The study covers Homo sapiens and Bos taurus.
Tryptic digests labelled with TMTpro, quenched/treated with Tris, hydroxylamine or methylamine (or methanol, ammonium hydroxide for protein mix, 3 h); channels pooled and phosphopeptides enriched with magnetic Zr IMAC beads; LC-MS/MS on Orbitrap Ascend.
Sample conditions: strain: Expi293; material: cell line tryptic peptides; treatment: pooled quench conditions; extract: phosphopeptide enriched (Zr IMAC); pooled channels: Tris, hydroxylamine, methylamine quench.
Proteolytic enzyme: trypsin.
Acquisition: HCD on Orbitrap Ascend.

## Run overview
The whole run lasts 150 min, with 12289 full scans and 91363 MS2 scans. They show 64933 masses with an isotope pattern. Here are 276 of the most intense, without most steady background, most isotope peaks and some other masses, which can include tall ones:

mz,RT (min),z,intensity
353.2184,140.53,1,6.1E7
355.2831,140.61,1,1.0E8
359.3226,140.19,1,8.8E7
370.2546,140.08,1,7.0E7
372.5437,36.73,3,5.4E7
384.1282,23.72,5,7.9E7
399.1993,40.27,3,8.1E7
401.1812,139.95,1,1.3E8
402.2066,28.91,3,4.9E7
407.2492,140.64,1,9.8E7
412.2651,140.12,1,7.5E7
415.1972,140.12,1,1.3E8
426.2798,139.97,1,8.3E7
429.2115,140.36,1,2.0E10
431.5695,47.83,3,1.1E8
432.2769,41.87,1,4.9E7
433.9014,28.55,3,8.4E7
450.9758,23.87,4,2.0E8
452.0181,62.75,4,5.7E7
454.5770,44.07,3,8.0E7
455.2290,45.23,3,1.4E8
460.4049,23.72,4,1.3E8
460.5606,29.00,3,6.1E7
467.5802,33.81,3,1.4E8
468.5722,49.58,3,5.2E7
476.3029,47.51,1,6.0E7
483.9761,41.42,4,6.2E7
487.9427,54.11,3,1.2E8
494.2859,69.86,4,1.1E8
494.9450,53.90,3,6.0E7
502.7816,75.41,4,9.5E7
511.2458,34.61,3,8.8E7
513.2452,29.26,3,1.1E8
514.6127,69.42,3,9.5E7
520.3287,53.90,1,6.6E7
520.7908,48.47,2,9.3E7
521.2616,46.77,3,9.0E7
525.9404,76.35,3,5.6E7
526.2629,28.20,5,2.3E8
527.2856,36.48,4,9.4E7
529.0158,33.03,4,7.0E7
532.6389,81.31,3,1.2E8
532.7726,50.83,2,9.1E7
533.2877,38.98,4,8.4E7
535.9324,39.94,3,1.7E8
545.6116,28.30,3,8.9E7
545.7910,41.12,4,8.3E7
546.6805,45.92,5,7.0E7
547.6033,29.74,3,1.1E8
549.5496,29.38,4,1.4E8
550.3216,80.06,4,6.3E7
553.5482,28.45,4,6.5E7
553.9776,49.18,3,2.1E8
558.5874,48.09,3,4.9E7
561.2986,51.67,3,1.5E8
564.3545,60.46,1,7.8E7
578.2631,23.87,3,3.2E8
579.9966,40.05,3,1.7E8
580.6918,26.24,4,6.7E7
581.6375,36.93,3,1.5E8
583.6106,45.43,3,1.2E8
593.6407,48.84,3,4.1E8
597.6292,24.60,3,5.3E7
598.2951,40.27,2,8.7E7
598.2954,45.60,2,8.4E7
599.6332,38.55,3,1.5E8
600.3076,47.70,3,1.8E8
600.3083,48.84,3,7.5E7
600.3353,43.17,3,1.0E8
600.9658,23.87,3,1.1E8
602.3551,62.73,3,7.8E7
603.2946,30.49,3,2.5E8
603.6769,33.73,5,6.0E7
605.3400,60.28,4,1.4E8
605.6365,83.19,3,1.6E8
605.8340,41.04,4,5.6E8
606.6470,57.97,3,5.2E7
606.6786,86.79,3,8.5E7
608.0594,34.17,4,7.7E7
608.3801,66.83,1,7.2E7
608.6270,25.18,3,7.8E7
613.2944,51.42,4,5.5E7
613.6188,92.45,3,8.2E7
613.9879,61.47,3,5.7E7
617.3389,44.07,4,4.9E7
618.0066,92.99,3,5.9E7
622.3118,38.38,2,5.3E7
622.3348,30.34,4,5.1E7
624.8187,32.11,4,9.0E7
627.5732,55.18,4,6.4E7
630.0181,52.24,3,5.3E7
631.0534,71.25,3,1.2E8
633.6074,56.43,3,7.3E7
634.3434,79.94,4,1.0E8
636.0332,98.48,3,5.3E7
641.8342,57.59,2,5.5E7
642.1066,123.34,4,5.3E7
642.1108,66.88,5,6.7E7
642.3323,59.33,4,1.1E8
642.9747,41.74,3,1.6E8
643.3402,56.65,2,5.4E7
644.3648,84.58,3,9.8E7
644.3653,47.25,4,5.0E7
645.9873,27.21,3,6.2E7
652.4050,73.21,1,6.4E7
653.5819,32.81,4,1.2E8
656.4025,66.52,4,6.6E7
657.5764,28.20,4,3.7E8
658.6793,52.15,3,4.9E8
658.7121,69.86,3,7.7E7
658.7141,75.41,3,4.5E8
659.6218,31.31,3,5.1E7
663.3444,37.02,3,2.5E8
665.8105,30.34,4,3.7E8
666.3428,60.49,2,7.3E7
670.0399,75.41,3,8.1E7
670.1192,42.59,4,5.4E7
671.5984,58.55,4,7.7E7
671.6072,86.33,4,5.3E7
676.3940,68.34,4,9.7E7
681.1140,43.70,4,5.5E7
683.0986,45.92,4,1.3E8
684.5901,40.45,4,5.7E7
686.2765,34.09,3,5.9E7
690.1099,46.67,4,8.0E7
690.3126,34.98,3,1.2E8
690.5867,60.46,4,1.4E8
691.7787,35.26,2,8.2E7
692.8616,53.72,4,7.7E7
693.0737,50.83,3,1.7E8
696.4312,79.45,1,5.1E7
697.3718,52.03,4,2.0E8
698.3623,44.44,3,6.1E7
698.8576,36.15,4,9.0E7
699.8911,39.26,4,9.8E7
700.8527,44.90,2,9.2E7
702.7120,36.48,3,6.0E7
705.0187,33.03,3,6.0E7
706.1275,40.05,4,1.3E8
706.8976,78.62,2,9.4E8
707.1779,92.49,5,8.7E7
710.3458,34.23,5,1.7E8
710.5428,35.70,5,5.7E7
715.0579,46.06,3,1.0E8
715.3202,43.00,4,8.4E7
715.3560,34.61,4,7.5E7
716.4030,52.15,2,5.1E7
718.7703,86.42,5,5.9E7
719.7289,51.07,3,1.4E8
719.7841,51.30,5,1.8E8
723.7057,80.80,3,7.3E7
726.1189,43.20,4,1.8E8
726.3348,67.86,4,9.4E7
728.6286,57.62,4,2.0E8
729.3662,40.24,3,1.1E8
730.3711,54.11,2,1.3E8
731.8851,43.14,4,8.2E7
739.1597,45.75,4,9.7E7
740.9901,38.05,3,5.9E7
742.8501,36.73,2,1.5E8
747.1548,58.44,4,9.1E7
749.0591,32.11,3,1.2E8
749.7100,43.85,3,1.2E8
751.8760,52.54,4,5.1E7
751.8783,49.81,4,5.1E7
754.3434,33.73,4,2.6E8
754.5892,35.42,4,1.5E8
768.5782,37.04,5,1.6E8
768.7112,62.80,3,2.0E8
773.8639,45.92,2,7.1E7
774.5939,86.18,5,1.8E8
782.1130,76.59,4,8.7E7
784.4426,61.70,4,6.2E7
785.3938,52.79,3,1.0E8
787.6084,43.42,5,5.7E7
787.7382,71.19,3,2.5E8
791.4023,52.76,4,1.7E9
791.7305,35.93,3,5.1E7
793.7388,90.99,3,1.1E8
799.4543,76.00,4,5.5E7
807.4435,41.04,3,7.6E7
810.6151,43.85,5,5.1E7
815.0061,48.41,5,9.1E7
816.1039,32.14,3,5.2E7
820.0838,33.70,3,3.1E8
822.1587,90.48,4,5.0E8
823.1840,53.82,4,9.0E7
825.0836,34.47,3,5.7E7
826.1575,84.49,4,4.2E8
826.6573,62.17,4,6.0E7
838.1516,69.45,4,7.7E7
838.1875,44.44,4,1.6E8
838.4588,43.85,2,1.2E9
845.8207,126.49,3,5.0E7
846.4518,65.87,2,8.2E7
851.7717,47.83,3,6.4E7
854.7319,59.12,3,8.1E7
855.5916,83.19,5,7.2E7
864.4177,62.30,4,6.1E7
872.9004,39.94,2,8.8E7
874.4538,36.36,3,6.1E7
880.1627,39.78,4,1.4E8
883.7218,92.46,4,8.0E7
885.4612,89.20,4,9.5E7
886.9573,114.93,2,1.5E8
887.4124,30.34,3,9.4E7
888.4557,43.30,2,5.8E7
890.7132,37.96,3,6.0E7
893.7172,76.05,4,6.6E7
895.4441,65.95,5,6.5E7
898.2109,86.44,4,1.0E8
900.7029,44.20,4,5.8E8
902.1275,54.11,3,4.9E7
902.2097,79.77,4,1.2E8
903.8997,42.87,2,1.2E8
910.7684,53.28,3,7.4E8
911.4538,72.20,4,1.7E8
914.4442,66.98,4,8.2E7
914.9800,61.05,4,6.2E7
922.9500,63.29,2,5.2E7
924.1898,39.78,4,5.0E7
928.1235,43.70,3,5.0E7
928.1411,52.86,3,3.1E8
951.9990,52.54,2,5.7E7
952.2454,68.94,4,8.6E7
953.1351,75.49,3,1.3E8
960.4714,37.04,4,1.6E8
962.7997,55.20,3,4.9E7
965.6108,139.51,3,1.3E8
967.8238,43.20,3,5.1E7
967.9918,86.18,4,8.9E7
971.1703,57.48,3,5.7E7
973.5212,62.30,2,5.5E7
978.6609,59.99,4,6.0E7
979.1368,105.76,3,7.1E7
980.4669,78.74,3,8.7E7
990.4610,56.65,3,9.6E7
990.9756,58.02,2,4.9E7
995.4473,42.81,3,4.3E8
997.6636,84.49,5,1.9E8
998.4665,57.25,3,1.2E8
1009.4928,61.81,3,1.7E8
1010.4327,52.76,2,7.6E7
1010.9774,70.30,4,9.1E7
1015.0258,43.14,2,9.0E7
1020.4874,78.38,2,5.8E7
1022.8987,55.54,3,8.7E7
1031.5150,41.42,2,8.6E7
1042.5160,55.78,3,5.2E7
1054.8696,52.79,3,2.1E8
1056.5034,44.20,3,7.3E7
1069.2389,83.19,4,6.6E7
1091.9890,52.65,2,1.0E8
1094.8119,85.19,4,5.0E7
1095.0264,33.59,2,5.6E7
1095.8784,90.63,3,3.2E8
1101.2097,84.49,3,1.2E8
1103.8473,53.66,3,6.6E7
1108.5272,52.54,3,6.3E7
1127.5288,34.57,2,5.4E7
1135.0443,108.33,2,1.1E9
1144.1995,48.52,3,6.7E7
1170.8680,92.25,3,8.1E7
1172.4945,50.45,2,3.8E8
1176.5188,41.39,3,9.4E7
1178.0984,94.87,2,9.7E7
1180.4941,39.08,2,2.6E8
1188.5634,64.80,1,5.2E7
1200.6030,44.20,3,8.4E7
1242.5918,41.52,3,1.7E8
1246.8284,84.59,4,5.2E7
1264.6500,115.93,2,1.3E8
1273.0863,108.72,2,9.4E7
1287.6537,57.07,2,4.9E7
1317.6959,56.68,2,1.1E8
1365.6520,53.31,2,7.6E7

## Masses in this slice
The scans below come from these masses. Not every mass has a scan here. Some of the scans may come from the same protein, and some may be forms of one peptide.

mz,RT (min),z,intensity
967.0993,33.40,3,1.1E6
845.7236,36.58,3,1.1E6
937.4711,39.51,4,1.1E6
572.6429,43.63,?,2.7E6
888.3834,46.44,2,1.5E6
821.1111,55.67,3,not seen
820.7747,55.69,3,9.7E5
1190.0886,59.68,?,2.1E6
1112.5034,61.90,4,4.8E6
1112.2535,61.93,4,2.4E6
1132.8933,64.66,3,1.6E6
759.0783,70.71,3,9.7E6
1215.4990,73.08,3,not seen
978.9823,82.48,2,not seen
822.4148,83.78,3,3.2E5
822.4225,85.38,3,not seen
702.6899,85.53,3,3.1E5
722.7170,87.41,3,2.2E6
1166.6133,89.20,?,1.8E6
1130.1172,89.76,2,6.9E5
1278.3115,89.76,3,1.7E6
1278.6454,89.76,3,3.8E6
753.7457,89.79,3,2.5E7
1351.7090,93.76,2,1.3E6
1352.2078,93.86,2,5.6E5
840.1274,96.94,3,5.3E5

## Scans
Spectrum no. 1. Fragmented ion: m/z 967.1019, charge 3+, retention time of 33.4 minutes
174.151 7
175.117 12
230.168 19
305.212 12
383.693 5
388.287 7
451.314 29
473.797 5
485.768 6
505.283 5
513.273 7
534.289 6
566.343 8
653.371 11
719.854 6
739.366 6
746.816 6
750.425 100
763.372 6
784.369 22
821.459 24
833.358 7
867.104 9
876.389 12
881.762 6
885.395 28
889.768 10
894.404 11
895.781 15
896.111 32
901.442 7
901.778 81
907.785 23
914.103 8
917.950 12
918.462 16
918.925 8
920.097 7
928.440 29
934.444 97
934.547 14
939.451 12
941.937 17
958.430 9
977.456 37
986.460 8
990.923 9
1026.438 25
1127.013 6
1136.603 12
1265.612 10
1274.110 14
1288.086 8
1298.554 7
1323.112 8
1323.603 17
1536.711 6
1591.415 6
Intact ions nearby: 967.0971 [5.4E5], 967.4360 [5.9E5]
Interpreted peaks:
y1	451.31
y2	566.34
y3	653.37
y4	750.43
y5	821.46
y6	934.55
y8	1136.60
b6-NH3	1026.44
b9-H3PO4	1298.55
b12-H3PO4²⁺	833.36
b15-H3PO4²⁺	990.92
parent-H3PO4³⁺	934.44
intact tag	305.21
Best match: (+304.21)-QRGS(+79.97)ETGS(+79.97)ETHESDLAPSDK(+304.21) [weak]; (+304.21)-QRGS(+79.97)ET(+79.97)GSETHESDLAPSDK(+304.21) [very weak]; (+304.21)-QRGSET(+79.97)GS(+79.97)ETHESDLAPSDK(+304.21) [very weak]; (+304.21)-QRGS(+79.97)ETGSET(+79.97)HESDLAPSDK(+304.21) [very weak]
The doubt is over which residue is modified.

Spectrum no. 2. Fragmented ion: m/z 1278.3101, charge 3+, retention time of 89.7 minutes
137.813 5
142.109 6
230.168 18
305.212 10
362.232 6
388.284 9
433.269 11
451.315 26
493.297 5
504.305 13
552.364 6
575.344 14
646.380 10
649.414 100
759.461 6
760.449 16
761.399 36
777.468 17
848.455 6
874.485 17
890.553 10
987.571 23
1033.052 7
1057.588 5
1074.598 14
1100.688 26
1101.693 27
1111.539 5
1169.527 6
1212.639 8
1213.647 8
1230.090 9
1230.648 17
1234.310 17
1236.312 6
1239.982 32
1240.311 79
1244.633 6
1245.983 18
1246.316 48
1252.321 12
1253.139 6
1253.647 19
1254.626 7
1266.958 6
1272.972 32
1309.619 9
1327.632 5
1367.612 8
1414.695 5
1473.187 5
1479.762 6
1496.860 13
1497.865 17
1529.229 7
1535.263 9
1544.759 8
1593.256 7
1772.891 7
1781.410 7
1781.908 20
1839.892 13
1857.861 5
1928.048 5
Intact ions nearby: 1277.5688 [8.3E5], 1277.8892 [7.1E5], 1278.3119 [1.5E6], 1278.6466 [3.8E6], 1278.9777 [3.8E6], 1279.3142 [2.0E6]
Interpreted peaks:
y1	451.32
y2	552.36
y3	649.41
y4	777.47
y5	890.55
y7	1100.69
y12	1496.86
y22²⁺	1253.14
b1	362.23
b2	433.27
b3	504.31
b4	575.34
b5	646.38
b6	761.40
b7	874.49
b8	987.57
b9	1074.60
y4-H2O	759.46
y4-NH3	760.45
y22-NH3²⁺	1244.63
y23-H2O²⁺	1327.63
b11-H3PO4	1230.65
intact tag	305.21
y7 M+1	1101.69
y12 M+1	1497.87
Best match: (+304.21)-GAAAADLLSSS(+79.97)PESQHGGTQSPGGGQPLLQPTK(+304.21) [moderate]; (+304.21)-GAAAADLLSS(+79.97)SPESQHGGTQSPGGGQPLLQPTK(+304.21) [very weak]; (+304.21)-GAAAADLLSSSPESQHGGTQS(+79.97)PGGGQPLLQPTK(+304.21) [very weak]
The doubt is over which residue is modified.

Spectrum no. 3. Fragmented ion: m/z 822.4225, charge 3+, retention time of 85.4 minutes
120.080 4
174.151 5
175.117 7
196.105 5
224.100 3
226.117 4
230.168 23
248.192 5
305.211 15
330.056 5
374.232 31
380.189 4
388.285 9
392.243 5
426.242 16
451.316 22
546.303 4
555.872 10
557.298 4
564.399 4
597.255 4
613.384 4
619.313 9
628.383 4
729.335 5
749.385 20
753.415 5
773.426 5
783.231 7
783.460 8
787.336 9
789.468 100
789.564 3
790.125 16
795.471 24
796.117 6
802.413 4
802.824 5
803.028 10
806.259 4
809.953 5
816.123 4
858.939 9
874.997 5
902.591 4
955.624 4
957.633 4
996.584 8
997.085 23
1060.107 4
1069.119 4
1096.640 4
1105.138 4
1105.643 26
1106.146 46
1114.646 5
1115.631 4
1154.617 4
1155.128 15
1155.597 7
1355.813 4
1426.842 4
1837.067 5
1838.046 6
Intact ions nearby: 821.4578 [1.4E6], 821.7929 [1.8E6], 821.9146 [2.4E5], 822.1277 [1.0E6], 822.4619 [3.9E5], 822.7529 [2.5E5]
Interpreted peaks:
y1	175.12
y4	426.24
y7	749.39
y13²⁺	875.00
b9²⁺	858.94
b3-H3PO4	619.31
b8-H3PO4²⁺	753.42
b9-H3PO4²⁺	809.95
intact tag	305.21
Best match: (+304.21)-NMS(+79.97)PDEIK(+304.21)IPPEPPGR [strong]

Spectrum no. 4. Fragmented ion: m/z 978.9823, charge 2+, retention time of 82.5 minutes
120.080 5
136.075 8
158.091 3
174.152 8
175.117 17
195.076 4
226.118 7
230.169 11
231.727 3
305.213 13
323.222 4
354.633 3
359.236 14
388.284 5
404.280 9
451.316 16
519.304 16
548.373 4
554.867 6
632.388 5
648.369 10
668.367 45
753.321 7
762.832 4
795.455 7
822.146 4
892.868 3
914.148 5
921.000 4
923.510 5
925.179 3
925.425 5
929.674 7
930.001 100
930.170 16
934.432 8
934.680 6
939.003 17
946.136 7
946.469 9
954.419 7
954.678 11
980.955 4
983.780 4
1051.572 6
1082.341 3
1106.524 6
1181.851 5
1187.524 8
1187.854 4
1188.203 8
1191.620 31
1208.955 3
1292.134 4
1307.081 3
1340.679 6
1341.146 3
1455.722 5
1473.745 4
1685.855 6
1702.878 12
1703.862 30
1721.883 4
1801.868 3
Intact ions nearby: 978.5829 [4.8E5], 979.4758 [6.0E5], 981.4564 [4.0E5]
Interpreted peaks:
y1	175.12
y3	359.24
y6	668.37
b1	404.28
b2	519.30
b3	632.39
b4	795.46
b5	923.51
b6	1051.57
y1-NH3	158.09
y12-H3PO4	1340.68
y13-H3PO4	1455.72
b8-H3PO4	1191.62
parent-H3PO4²⁺	930.00
imm Y	136.08
intact tag	305.21
Best match: (+304.21)-VDLYQQAS(+79.97)PPDALR [very strong]

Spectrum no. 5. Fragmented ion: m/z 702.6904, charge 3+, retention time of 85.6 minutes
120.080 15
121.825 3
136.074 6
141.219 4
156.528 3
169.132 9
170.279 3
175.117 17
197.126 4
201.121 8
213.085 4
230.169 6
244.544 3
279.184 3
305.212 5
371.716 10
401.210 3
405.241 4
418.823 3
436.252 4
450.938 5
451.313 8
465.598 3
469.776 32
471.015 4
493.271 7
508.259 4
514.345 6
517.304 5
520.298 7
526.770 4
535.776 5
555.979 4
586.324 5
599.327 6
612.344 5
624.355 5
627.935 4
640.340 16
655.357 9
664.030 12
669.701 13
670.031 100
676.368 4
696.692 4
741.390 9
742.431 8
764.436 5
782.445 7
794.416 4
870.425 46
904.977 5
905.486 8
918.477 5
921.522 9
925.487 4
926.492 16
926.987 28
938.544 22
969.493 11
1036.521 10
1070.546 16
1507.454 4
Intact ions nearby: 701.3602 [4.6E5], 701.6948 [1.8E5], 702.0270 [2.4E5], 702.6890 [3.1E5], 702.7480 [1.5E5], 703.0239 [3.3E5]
Interpreted peaks:
y1	175.12
y9	1036.52
b1	436.25
b2	493.27
b3	640.34
b4	741.39
b5	870.43
b6	969.49
b7	1070.55
y7-H3PO4	742.43
y7-H3PO4²⁺	371.72
y9-H3PO4	938.54
y9-H3PO4²⁺	469.78
y10-H3PO4²⁺	520.30
a3	612.34
parent-H3PO4³⁺	670.03
parent-H2O³⁺	696.69
int. PV-CO	169.13
int. PV	197.13
int. VT	201.12
imm F	120.08
intact tag	305.21
Best match: (+304.21)-MGFTEVTPVTGAS(+79.97)LRR [moderate]; (+304.21)-MGFTEVTPVT(+79.97)GASLRR [very weak]
The doubt is over which residue is modified.

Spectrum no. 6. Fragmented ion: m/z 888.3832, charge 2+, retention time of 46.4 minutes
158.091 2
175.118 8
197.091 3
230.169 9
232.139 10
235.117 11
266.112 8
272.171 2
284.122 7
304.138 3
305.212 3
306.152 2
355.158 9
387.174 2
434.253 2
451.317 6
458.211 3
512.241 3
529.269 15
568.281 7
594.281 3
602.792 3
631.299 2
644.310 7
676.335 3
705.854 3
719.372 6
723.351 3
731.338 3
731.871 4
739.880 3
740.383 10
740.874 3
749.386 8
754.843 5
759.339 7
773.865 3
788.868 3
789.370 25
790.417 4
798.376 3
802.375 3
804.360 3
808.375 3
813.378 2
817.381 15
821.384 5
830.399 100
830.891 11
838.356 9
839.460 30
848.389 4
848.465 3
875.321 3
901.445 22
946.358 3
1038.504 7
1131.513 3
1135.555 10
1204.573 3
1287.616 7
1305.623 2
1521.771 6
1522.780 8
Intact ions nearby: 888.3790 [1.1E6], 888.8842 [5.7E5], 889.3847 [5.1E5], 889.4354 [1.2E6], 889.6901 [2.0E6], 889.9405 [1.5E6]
Interpreted peaks:
y1	175.12
y2	232.14
y5	529.27
y6	676.34
y9	901.45
y10	1038.50
y11	1135.56
y11²⁺	568.28
b8	875.32
b9	946.36
y1-NH3	158.09
y5-NH3	512.24
y8-NH3	813.38
y12-H3PO4	1204.57
y12-H3PO4²⁺	602.79
y13-H3PO4	1305.62
b2-H2O	197.09
b3-H2O	284.12
b4-H2O	355.16
b9-H3PO4	848.39
int. PH	235.12
int. PHA	306.15
Best match: (+42.01)-ATSATS(+79.97)PHAPGFPAEGR [very strong]

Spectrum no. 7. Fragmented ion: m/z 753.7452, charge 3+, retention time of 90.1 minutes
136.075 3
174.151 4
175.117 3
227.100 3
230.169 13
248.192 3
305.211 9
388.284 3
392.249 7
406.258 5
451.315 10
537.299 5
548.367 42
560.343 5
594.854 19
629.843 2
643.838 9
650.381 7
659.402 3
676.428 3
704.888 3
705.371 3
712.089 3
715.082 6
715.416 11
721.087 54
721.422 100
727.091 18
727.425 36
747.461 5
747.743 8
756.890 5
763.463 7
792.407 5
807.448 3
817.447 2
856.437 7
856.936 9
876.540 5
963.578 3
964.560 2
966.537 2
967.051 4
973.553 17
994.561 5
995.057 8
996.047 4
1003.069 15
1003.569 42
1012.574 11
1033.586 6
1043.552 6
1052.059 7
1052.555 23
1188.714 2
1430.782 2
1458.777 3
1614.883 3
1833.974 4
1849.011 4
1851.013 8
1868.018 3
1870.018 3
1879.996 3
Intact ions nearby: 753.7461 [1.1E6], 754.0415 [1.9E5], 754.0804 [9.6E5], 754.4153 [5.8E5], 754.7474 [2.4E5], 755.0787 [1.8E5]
Interpreted peaks:
y1	451.32
y2	548.37
y3	676.43
y4	747.46
y6	973.55
b1	406.26
b2	537.30
b3	650.38
b4	763.46
b5	876.54
b6	963.58
b7²⁺	560.34
b8²⁺	643.84
b10²⁺	756.89
b11²⁺	792.41
b12²⁺	856.44
y3-NH3	659.40
b8-H3PO4²⁺	594.85
b12-H3PO4²⁺	807.45
parent-H3PO4³⁺	721.09
parent-H2O³⁺	747.74
intact tag	305.21
parent-H3PO4³⁺ M+1	721.42
b12²⁺ M+1	856.94
Best match: (+304.21)-TMLLLSRS(+79.97)PEAQPK(+304.21) [very strong]

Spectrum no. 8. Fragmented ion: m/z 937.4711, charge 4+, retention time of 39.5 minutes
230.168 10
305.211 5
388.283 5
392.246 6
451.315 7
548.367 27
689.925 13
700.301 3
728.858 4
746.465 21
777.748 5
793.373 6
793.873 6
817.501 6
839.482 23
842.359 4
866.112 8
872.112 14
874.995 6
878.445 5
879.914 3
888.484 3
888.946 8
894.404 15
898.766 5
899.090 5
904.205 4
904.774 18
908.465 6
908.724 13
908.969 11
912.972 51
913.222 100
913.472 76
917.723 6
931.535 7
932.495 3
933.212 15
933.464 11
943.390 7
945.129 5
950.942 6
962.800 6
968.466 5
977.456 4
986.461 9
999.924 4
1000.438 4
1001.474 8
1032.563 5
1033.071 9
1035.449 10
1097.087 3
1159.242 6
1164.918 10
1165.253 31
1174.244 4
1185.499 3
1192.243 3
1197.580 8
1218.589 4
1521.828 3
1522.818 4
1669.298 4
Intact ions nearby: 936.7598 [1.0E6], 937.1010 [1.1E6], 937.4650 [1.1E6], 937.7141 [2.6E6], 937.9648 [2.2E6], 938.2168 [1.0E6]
Interpreted peaks:
y1	451.32
y2	548.37
y4	746.47
y5	817.50
y7²⁺	689.93
y10²⁺	839.48
y11²⁺	875.00
y12²⁺	931.54
y14²⁺	1032.56
y15²⁺	1097.09
b12²⁺	842.36
b14²⁺	943.39
b15²⁺	999.92
b16²⁺	1035.45
b21³⁺	977.46
b9-H3PO4	1218.59
b10-H2O²⁺	700.30
b11-H3PO4²⁺	728.86
b12-H3PO4²⁺	793.37
b14-H3PO4²⁺	894.40
b15-H3PO4²⁺	950.94
b16-H3PO4²⁺	986.46
parent-H3PO4⁴⁺	912.97
parent-NH3⁴⁺	933.21
int. PSDK(+304.21)EA	932.50
intact tag	305.21
b12-H3PO4²⁺ M+1	793.87
parent-H3PO4⁴⁺ M+1	913.22
parent-H3PO4⁴⁺ M+2	913.47
parent-NH3⁴⁺ M+1	933.46
y14²⁺ M+1	1033.07
Best match: (+304.21)-QRGSETGS(+79.97)ETHESDLAPSDK(+304.21)EAPTPK(+304.21) [very weak]; (+304.21)-QRGS(+79.97)ETGSETHESDLAPSDK(+304.21)EAPTPK(+304.21) [very weak]; (+304.21)-QRGSET(+79.97)GSETHESDLAPSDK(+304.21)EAPTPK(+304.21) [very weak]; (+304.21)-QRGSETGSET(+79.97)HESDLAPSDK(+304.21)EAPTPK(+304.21) [very weak]
The doubt is over which residue is modified.

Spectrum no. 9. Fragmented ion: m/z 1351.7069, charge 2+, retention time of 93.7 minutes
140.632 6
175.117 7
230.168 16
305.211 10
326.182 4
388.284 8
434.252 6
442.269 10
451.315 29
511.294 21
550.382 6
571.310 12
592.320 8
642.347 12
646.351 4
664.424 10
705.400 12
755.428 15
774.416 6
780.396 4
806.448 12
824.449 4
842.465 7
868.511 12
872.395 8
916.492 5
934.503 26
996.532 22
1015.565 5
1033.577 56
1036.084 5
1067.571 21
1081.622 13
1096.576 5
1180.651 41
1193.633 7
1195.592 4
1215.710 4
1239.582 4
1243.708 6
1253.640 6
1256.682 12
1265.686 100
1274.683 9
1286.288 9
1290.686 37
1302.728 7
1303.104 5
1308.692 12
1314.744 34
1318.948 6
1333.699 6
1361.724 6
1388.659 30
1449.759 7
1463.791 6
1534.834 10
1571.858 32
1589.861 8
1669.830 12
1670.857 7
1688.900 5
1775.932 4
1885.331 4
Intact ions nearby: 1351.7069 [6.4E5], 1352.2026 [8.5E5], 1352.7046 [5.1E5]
Interpreted peaks:
y1	175.12
y5	511.29
y8	872.40
y14	1388.66
y17	1669.83
b1	434.25
b3	592.32
b4	705.40
b5	806.45
b6	934.50
b7	1033.58
b9	1243.71
b10	1314.74
y3-NH3	326.18
y8-H3PO4	774.42
y12-H3PO4	1096.58
y13-H3PO4	1193.63
y14-H3PO4	1290.69
y15-H3PO4	1361.72
y17-H3PO4	1571.86
b6-H2O	916.49
b7-H2O	1015.57
a9	1215.71
intact tag	305.21
Best match: (+304.21)-EGTLTQVPLAPPPPGAPPS(+79.97)PAPAR [very strong]

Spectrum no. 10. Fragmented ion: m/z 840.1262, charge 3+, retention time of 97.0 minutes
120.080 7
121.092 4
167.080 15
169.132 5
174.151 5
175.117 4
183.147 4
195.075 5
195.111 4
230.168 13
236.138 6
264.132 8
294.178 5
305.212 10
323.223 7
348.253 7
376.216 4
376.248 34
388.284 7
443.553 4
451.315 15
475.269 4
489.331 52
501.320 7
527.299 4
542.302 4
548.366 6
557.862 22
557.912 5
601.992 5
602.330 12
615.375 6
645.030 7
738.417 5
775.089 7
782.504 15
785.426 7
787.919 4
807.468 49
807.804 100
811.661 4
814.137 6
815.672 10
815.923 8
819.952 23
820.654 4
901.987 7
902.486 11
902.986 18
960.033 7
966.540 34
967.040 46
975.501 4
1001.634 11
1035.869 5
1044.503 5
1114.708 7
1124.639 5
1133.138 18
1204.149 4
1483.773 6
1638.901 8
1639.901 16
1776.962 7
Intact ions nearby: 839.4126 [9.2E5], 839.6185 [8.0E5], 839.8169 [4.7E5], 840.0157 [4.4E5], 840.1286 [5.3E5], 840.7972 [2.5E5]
Interpreted peaks:
y1	451.32
y2	548.37
y6	1001.63
y6²⁺	501.32
y7	1114.71
y7²⁺	557.86
y8²⁺	615.38
b1	376.25
b2	489.33
b5	782.50
y12-H3PO4	1638.90
y12-H3PO4²⁺	819.95
y15-H3PO4²⁺	966.54
a1	348.25
parent-H3PO4³⁺	807.47
int. PPV	294.18
intact tag	305.21
parent-H3PO4³⁺ M+1	807.80
y15-H3PO4²⁺ M+1	967.04
y12-H3PO4 M+1	1639.90
Best match: (+304.21)-ALPPVPS(+79.97)QDDIPLSRPK(+304.21) [very strong]

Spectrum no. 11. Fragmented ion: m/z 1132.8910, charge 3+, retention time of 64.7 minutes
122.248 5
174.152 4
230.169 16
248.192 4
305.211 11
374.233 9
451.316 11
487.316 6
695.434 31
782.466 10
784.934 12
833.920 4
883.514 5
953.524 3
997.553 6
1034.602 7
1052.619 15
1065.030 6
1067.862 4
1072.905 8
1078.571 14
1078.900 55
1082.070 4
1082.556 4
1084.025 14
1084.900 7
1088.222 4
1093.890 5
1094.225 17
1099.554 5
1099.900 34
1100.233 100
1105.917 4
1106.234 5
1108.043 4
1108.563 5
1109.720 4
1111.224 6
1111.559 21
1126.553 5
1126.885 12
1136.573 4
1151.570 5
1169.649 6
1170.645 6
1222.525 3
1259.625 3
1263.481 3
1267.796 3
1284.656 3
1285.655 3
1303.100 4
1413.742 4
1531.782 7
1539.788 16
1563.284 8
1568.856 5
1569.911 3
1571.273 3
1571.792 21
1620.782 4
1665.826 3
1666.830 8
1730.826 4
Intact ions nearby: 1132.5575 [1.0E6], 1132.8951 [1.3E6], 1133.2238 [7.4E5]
Interpreted peaks: none made
Best match: no reliable match

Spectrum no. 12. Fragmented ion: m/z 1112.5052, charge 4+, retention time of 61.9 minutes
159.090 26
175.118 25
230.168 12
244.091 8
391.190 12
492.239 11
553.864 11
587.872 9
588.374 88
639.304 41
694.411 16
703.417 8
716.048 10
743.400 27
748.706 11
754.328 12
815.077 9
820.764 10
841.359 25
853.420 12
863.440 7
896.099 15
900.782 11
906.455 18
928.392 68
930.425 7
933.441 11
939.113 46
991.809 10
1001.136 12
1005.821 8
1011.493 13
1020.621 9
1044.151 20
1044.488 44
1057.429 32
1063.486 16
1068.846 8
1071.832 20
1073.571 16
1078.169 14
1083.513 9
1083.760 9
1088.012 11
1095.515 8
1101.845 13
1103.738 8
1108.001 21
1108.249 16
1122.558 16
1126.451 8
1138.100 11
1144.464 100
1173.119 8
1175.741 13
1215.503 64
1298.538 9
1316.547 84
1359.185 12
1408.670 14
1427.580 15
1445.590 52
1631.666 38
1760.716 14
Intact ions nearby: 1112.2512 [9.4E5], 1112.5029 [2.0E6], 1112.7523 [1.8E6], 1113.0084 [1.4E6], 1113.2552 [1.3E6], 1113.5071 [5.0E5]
Interpreted peaks:
y1	175.12
y3	391.19
y4	492.24
y5	639.30
y6	754.33
y7	841.36
y8	928.39
y9	1057.43
y10	1144.46
y11	1215.50
y12	1316.55
y13	1445.59
y14	1631.67
y15	1760.72
b5²⁺	553.86
b8²⁺	743.40
b15²⁺	1122.56
b15³⁺	748.71
b17³⁺	815.08
b19³⁺	896.10
b20³⁺	939.11
b21³⁺	1001.14
b22³⁺	1044.15
y10-H2O	1126.45
y12-H2O	1298.54
y13-H2O	1427.58
b6-H3PO4	1175.74
b6-H3PO4²⁺	588.37
b8-H3PO4²⁺	694.41
b15-H3PO4²⁺	1073.57
b17-H3PO4²⁺	1173.12
b20-H3PO4²⁺	1359.19
parent-NH3⁴⁺	1108.00
int. DQ	244.09
imm W	159.09
b22³⁺ M+1	1044.49
parent-NH3⁴⁺ M+1	1108.25
Best match: (+304.21)-RAAAK(+304.21)S(+79.97)PDLSNQNSDQANEEWETASESSDFTSER with an M+1 precursor [strong]

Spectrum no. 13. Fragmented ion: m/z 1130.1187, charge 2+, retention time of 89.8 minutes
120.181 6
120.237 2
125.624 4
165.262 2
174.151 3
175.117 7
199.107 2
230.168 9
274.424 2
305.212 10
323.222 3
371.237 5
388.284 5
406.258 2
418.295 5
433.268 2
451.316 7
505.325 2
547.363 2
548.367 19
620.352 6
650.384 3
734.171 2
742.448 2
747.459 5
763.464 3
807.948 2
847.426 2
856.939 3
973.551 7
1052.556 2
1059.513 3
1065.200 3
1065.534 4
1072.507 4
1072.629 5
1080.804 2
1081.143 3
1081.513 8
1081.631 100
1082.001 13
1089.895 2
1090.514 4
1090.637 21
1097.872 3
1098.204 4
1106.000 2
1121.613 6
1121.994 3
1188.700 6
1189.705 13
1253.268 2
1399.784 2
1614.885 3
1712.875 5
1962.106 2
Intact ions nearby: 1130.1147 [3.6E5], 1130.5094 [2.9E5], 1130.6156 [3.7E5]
The same neutral mass as scan 7, in a different charge state and at about the same time. Recurring here: scan 7's b1, b3, b4, y1, y2, y4 and y6.
Interpreted peaks:
y1	451.32
y2	548.37
y4	747.46
y6	973.55
b1	406.26
b3	650.38
b4	763.46
b8-H3PO4	1188.70
b12-H2O²⁺	847.43
intact tag	305.21
Best match: (+304.21)-TMLLLSRS(+79.97)PEAQPK(+304.21) [strong]; (+304.21)-TMLLLS(+79.97)RSPEAQPK(+304.21) [very weak]
The doubt is over which residue is modified.

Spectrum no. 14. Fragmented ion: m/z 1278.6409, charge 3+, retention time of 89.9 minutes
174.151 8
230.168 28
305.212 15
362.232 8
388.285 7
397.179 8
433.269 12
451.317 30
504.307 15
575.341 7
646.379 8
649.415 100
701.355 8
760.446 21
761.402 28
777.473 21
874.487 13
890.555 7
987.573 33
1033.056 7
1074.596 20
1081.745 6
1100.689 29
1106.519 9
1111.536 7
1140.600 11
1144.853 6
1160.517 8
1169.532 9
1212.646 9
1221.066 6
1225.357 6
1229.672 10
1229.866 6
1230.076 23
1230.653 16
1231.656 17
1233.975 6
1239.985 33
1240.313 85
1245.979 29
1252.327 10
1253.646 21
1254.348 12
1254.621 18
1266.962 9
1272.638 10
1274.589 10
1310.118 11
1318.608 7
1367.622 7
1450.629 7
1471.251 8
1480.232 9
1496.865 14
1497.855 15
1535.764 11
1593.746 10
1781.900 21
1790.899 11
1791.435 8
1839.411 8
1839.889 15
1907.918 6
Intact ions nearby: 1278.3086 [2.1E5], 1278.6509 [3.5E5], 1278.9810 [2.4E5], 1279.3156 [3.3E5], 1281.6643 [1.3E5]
Interpreted peaks:
y1	451.32
y3	649.42
y4	777.47
y5	890.56
y7	1100.69
y12	1496.87
y26²⁺	1480.23
b1	362.23
b2	433.27
b3	504.31
b4	575.34
b5	646.38
b6	761.40
b7	874.49
b8	987.57
b9	1074.60
b24²⁺	1274.59
y4-NH3	760.45
b11-H3PO4	1230.65
b21-NH3²⁺	1160.52
parent-NH3³⁺	1272.64
int. PGGGQ	397.18
intact tag	305.21
b11-H3PO4 M+1	1231.66
Best match: (+304.21)-GAAAADLLSSS(+79.97)PESQHGGTQSPGGGQPLLQPTK(+304.21) with an M+1 precursor [very weak]; (+304.21)-GAAAADLLSSSPESQHGGTQS(+79.97)PGGGQPLLQPTK(+304.21) with an M+1 precursor [very weak]; (+304.21)-GAAAADLLSS(+79.97)SPESQHGGTQ(+0.98)SPGGGQPLLQPTK(+304.21) [very weak]; (+304.21)-GAAAADLLSS(+79.97)SPESQHGGTQSPGGGQPLLQPTK(+304.21) with an M+1 precursor [very weak]

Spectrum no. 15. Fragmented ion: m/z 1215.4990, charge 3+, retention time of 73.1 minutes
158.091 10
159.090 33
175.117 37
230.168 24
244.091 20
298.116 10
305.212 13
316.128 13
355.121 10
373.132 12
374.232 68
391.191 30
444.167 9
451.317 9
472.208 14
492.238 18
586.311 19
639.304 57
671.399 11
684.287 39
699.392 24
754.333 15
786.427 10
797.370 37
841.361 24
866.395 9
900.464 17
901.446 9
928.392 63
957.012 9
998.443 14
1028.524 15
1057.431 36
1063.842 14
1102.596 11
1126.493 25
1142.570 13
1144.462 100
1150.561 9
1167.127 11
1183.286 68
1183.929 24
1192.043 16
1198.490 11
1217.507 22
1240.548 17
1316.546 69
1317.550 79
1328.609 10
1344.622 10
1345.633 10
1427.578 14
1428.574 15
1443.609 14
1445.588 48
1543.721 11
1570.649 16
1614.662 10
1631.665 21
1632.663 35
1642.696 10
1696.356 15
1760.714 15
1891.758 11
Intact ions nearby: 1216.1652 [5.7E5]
Interpreted peaks:
y1	175.12
y3	391.19
y4	492.24
y5	639.30
y6	754.33
y7	841.36
y8	928.39
y9	1057.43
y10	1144.46
y12	1316.55
y13	1445.59
y14	1631.67
y15	1760.71
b1	472.21
b3	684.29
b4	797.37
b6	998.44
b7	1126.49
b8	1240.55
b11	1570.65
y1-NH3	158.09
y13-H2O	1427.58
y13-NH3	1428.57
b3-H3PO4	586.31
b4-H3PO4	699.39
b5-H3PO4	786.43
b5-H2O	866.40
b6-H3PO4	900.46
b7-H3PO4	1028.52
b8-H3PO4	1142.57
b10-H3PO4	1344.62
b12-H3PO4	1543.72
int. DQ	244.09
int. EW-H2O	298.12
int. EW	316.13
int. NEE-H2O	355.12
int. NEE	373.13
int. ANEE	444.17
imm W	159.09
intact tag	305.21
y12 M+1	1317.55
b10-H3PO4 M+1	1345.63
y14 M+1	1632.66
Best match: (+304.21)-S(+79.97)PDLSNQNSDQANEEWETASESSDFTSER [very strong]

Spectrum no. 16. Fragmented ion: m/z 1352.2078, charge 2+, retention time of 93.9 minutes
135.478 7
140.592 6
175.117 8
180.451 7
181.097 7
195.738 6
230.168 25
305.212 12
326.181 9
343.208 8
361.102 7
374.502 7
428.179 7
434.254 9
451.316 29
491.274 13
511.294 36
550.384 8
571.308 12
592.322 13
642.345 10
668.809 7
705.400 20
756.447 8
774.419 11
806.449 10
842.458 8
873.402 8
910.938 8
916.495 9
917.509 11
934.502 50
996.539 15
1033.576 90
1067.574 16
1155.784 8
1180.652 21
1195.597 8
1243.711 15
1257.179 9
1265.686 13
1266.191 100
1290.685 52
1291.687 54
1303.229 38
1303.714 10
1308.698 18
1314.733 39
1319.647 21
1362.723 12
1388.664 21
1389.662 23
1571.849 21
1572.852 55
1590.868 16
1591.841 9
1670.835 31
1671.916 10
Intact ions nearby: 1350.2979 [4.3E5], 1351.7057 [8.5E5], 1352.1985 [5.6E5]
Interpreted peaks:
y1	175.12
y3	343.21
y5	511.29
y14	1388.66
b1	434.25
b2	491.27
b3	592.32
b4	705.40
b5	806.45
b6	934.50
b7	1033.58
b9	1243.71
b10	1314.73
y3-NH3	326.18
y8-H3PO4	774.42
y14-H3PO4	1290.69
y17-H3PO4	1571.85
b6-H2O	916.50
intact tag	305.21
y14-H3PO4 M+1	1291.69
y14 M+1	1389.66
y17-H3PO4 M+1	1572.85
Best match: (+304.21)-EGTLTQVPLAPPPPGAPPS(+79.97)PAPAR with an M+1 precursor [very strong]

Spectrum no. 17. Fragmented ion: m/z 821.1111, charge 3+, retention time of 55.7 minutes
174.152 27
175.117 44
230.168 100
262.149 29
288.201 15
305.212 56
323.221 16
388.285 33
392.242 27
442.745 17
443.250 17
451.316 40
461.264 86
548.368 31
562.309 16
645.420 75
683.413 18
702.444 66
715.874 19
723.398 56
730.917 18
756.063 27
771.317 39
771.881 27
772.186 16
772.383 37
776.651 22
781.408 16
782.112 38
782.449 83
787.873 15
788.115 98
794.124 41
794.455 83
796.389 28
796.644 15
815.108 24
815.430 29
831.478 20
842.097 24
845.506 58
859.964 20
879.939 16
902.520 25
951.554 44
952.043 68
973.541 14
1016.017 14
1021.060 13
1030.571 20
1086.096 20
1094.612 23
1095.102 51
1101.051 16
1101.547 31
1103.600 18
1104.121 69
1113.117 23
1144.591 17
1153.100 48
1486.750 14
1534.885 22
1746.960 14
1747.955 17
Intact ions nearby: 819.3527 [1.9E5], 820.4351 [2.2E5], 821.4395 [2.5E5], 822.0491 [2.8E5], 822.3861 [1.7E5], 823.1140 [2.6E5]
Interpreted peaks:
y1	451.32
y2	548.37
y3	645.42
y4	702.44
y5	831.48
y6	902.52
y7	973.54
y8	1030.57
y12²⁺	845.51
y14²⁺	951.55
b1	392.24
b4	771.32
b8²⁺	715.87
b11²⁺	815.43
b12²⁺	879.94
y6-NH3²⁺	443.25
b2-H3PO4	461.26
b10-H3PO4²⁺	730.92
parent-H3PO4³⁺	788.12
parent-NH3³⁺	815.11
intact tag	305.21
Best match: (+304.21)-SS(+79.97)PDGGLK(+304.21)GAAEGPPK(+304.21) with an M+1 precursor [very strong]

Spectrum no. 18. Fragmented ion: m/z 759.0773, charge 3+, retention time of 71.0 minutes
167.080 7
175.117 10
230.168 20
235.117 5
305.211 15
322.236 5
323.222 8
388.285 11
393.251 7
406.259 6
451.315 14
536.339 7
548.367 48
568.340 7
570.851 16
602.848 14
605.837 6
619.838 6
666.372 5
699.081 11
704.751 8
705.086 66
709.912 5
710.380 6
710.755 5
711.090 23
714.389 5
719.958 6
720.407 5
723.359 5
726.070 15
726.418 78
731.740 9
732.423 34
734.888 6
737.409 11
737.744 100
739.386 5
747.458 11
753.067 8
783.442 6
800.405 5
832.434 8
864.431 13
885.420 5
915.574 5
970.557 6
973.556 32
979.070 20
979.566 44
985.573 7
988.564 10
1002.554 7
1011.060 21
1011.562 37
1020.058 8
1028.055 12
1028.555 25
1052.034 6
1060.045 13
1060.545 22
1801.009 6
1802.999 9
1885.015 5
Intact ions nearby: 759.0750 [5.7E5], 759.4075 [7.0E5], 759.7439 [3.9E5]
Against scan 13, this peptide measures about 15.99 Da heavier. Shared peaks include that scan's b1, y1, y2, y4 and y6. Moved by the same mass: that scan's b3 to 666.37.
Interpreted peaks:
y1	451.32
y2	548.37
y4	747.46
y6	973.56
b1	406.26
b3	666.37
b6	979.57
b7²⁺	568.34
b11²⁺	800.41
b12²⁺	864.43
b6-CH4SO	915.57
b8-H3PO4²⁺	602.85
parent-H3PO4³⁺	726.42
parent-CH4SO³⁺	737.74
parent-H2O³⁺	753.07
intact tag	305.21
Best match: (+304.21)-TM(+15.99)LLLSRS(+79.97)PEAQPK(+304.21) [very strong]

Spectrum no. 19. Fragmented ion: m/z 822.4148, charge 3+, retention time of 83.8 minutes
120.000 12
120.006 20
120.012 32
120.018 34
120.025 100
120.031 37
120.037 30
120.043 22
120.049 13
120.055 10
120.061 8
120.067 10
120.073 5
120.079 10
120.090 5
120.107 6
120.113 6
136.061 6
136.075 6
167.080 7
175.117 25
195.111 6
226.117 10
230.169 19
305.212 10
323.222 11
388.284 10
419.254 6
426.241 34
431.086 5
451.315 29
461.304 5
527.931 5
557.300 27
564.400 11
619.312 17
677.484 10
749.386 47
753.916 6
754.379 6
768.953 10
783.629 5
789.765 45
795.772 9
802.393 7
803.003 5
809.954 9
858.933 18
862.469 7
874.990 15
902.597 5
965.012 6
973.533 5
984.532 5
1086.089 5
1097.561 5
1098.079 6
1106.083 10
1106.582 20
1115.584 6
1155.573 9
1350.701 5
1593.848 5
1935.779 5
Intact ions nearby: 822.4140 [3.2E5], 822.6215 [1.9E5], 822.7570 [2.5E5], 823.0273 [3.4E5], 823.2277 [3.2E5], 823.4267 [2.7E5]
The same precursor as scan 3, but 2 min earlier. Shared peaks include that scan's b9²⁺, y1, y4, y7 and y13²⁺.
Interpreted peaks:
y1	175.12
y4	426.24
y7	749.39
y8	862.47
y11²⁺	768.95
y13²⁺	874.99
b1	419.25
b8²⁺	802.39
b9²⁺	858.93
b3-H3PO4	619.31
b9-H3PO4²⁺	809.95
parent-H3PO4³⁺	789.77
intact tag	305.21
Best match: (+304.21)-NMS(+79.97)PDEIK(+304.21)IPPEPPGR [strong]

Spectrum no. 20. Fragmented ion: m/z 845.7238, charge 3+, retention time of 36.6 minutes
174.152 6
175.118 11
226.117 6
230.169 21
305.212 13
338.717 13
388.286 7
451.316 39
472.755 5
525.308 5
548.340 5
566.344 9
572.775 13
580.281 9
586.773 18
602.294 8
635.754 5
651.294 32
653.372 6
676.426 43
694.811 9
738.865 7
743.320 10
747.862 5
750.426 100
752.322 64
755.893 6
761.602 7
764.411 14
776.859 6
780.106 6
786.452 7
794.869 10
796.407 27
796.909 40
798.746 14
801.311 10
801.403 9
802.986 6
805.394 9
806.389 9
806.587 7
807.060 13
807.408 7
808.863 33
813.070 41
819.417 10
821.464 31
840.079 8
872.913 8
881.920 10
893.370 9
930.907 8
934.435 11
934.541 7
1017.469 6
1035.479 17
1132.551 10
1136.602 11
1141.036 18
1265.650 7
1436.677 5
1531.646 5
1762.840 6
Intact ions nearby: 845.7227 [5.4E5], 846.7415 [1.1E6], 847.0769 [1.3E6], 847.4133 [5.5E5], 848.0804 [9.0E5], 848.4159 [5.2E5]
Interpreted peaks:
y1	451.32
y2	566.34
y3	653.37
y4	750.43
y5	821.46
y6	934.54
y8	1136.60
y9	1265.65
b9²⁺	635.75
b12²⁺	801.31
b14²⁺	893.37
b6-H3PO4	805.39
b7-H3PO4	934.44
b8-H3PO4	1035.48
b9-H3PO4²⁺	586.77
b10-H3PO4²⁺	651.29
b11-H3PO4²⁺	694.81
b12-H3PO4²⁺	752.32
b13-H3PO4²⁺	808.86
parent-H3PO4³⁺	813.07
intact tag	305.21
Best match: (+304.21)-GS(+79.97)ETGSETHESDLAPSDK(+304.21) [weak]; (+304.21)-GSET(+79.97)GSETHESDLAPSDK(+304.21) [very weak]; (+304.21)-GSETGS(+79.97)ETHESDLAPSDK(+304.21) [very weak]
The doubt is over which residue is modified.

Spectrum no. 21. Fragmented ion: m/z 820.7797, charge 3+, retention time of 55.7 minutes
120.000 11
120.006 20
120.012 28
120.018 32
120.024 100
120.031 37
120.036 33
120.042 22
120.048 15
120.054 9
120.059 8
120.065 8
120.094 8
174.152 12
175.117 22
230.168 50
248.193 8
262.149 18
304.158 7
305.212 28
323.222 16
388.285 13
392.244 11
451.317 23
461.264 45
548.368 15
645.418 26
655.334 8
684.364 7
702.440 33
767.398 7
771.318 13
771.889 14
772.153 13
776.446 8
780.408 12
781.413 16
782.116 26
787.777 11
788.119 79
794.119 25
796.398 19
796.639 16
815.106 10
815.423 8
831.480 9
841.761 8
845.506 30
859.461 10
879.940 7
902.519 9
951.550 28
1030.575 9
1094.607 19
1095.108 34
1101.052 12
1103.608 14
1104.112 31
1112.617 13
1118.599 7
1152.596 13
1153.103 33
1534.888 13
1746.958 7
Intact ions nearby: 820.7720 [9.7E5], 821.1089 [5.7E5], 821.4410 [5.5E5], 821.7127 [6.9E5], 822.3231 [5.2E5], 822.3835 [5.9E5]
Interpreted peaks:
y1	451.32
y2	548.37
y3	645.42
y4	702.44
y5	831.48
y6	902.52
y8	1030.58
y12²⁺	845.51
y14²⁺	951.55
b1	392.24
b4	771.32
b11²⁺	815.42
b12²⁺	879.94
b2-H3PO4	461.26
b13-H3PO4²⁺	859.46
parent-H3PO4³⁺	788.12
parent-NH3³⁺	815.11
intact tag	305.21
Best match: (+304.21)-SS(+79.97)PDGGLK(+304.21)GAAEGPPK(+304.21) [very strong]

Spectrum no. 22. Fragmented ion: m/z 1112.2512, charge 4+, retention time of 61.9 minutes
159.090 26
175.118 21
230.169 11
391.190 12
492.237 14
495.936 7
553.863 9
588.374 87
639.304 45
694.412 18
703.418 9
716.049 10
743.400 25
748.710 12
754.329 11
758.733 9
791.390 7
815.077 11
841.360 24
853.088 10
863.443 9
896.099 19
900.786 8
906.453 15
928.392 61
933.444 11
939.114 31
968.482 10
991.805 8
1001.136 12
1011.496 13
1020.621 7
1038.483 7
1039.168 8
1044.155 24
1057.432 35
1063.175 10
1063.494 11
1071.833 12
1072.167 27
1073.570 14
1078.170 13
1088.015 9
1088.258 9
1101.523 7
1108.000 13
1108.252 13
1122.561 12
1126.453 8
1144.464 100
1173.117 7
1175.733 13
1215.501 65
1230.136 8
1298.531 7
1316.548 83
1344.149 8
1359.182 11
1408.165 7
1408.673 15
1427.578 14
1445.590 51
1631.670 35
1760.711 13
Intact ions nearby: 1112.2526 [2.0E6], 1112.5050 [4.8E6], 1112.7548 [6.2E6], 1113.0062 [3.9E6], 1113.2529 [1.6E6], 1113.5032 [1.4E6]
Relative to scan 15, this peptide measures about 801.50 Da heavier. The peaks in common include that scan's y7, y8, y9, y10, y12, y13, y14 and y15.
Interpreted peaks:
y1	175.12
y3	391.19
y4	492.24
y5	639.30
y6	754.33
y7	841.36
y8	928.39
y9	1057.43
y10	1144.46
y11	1215.50
y12	1316.55
y13	1445.59
y14	1631.67
y15	1760.71
b5²⁺	553.86
b8²⁺	743.40
b8³⁺	495.94
b15²⁺	1122.56
b15³⁺	748.71
b16³⁺	791.39
b17³⁺	815.08
b18³⁺	853.09
b19³⁺	896.10
b20²⁺	1408.17
b20³⁺	939.11
b21³⁺	1001.14
b22³⁺	1044.16
b24³⁺	1101.52
y10-H2O	1126.45
y12-H2O	1298.53
y13-H2O	1427.58
b6-H3PO4	1175.73
b6-H3PO4²⁺	588.37
b8-H3PO4²⁺	694.41
b15-H3PO4²⁺	1073.57
b17-H3PO4²⁺	1173.12
b18-H3PO4²⁺	1230.14
b20-H3PO4²⁺	1359.18
parent-NH3⁴⁺	1108.00
imm W	159.09
parent-NH3⁴⁺ M+1	1108.25
b20²⁺ M+1	1408.67
Best match: (+304.21)-RAAAK(+304.21)S(+79.97)PDLSNQNSDQANEEWETASESSDFTSER [very strong]

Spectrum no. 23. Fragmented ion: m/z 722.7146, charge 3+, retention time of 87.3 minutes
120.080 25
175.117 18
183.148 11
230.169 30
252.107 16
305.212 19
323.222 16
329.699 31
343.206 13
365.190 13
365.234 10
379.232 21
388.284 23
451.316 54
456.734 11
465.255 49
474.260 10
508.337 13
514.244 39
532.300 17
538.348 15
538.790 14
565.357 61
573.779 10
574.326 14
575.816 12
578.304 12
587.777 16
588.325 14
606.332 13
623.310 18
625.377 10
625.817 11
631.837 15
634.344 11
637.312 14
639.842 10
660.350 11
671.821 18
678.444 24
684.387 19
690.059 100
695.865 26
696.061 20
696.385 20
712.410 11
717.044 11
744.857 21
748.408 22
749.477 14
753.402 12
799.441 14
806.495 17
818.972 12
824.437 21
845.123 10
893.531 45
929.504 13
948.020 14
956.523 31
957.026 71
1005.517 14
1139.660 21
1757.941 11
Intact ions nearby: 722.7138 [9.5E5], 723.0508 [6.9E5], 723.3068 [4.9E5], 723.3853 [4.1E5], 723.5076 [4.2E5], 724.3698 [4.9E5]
Interpreted peaks:
y1	451.32
y2	565.36
y3	678.44
y4	749.48
y5	806.50
y6	893.53
y8	1139.66
b5²⁺	456.73
b6²⁺	514.24
b7²⁺	587.78
b8²⁺	637.31
b11²⁺	744.86
b3-H3PO4²⁺	329.70
b4-H3PO4²⁺	379.23
b6-H3PO4	929.50
b6-H3PO4²⁺	465.26
b7-H3PO4²⁺	538.79
b8-H3PO4²⁺	588.33
b9-H3PO4²⁺	631.84
b9-H2O²⁺	671.82
b10-H3PO4²⁺	660.35
b11-H3PO4²⁺	695.87
parent-H3PO4³⁺	690.06
parent-NH3³⁺	717.04
imm F	120.08
intact tag	305.21
Best match: (+304.21)-RQS(+79.97)VGDFVSGALNK(+304.21) [very strong]

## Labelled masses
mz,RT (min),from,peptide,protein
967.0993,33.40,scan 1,(+304.21)-QRGS(+79.97)ETGS(+79.97)ETHESDLAPSDK(+304.21) (site uncertain),PRRC2A
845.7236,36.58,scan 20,(+304.21)-GS(+79.97)ETGSETHESDLAPSDK(+304.21) (site uncertain),PRRC2A
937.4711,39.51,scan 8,(+304.21)-QRGSETGS(+79.97)ETHESDLAPSDK(+304.21)EAPTPK(+304.21) (site uncertain),PRRC2A
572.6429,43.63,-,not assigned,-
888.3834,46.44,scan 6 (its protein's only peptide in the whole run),(+42.01)-ATSATS(+79.97)PHAPGFPAEGR,TRMT13 (rests on one peptide)
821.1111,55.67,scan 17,(+304.21)-SS(+79.97)PDGGLK(+304.21)GAAEGPPK(+304.21) with an M+1 precursor,PRRC2A
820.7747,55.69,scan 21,(+304.21)-SS(+79.97)PDGGLK(+304.21)GAAEGPPK(+304.21),PRRC2A
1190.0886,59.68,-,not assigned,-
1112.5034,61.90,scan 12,(+304.21)-RAAAK(+304.21)S(+79.97)PDLSNQNSDQANEEWETASESSDFTSER with an M+1 precursor,PRRC2A
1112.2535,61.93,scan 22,(+304.21)-RAAAK(+304.21)S(+79.97)PDLSNQNSDQANEEWETASESSDFTSER,PRRC2A
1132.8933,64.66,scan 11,not assigned,-
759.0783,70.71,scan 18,(+304.21)-TM(+15.99)LLLSRS(+79.97)PEAQPK(+304.21),ADAR
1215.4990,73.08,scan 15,(+304.21)-S(+79.97)PDLSNQNSDQANEEWETASESSDFTSER,PRRC2A
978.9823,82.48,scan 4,(+304.21)-VDLYQQAS(+79.97)PPDALR,PRRC2A
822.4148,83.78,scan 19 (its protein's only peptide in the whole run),(+304.21)-NMS(+79.97)PDEIK(+304.21)IPPEPPGR,SAP30BP (rests on one peptide)
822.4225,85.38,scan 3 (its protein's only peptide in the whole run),(+304.21)-NMS(+79.97)PDEIK(+304.21)IPPEPPGR,SAP30BP (rests on one peptide)
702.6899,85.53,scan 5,(+304.21)-MGFTEVTPVTGAS(+79.97)LRR (site uncertain),ADAR
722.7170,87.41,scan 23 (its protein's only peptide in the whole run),(+304.21)-RQS(+79.97)VGDFVSGALNK(+304.21),ARHGAP11A (rests on one peptide)
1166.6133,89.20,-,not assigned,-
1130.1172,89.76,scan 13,(+304.21)-TMLLLSRS(+79.97)PEAQPK(+304.21) (site uncertain),ADAR
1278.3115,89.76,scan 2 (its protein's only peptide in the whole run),(+304.21)-GAAAADLLSSS(+79.97)PESQHGGTQSPGGGQPLLQPTK(+304.21) (site uncertain),PTPN23 (rests on one peptide)
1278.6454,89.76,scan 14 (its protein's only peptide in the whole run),(+304.21)-GAAAADLLSSS(+79.97)PESQHGGTQSPGGGQPLLQPTK(+304.21) with an M+1 precursor (modification uncertain),PTPN23 (rests on one peptide)
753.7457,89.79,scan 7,(+304.21)-TMLLLSRS(+79.97)PEAQPK(+304.21),ADAR
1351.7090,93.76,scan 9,(+304.21)-EGTLTQVPLAPPPPGAPPS(+79.97)PAPAR,PRRC2A
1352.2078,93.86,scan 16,(+304.21)-EGTLTQVPLAPPPPGAPPS(+79.97)PAPAR with an M+1 precursor,PRRC2A
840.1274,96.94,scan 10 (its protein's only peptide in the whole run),(+304.21)-ALPPVPS(+79.97)QDDIPLSRPK(+304.21),TMEM237 (rests on one peptide)

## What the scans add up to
- Scans 1, 4, 8, 9, 12, 15, 16, 17, 20, 21 and 22: 8 peptides of Protein PRRC2A (PRRC2A, P48634). These scans cover residues 1103-1152, 1301-1334, 1670-1685 and 2106-2119 of its 2157 residues.
- Scans 5, 7, 13 and 18: 2 peptides of Double-stranded RNA-specific adenosine deaminase (ADAR, P55265). These scans cover residues 802-831 of its 1226 residues.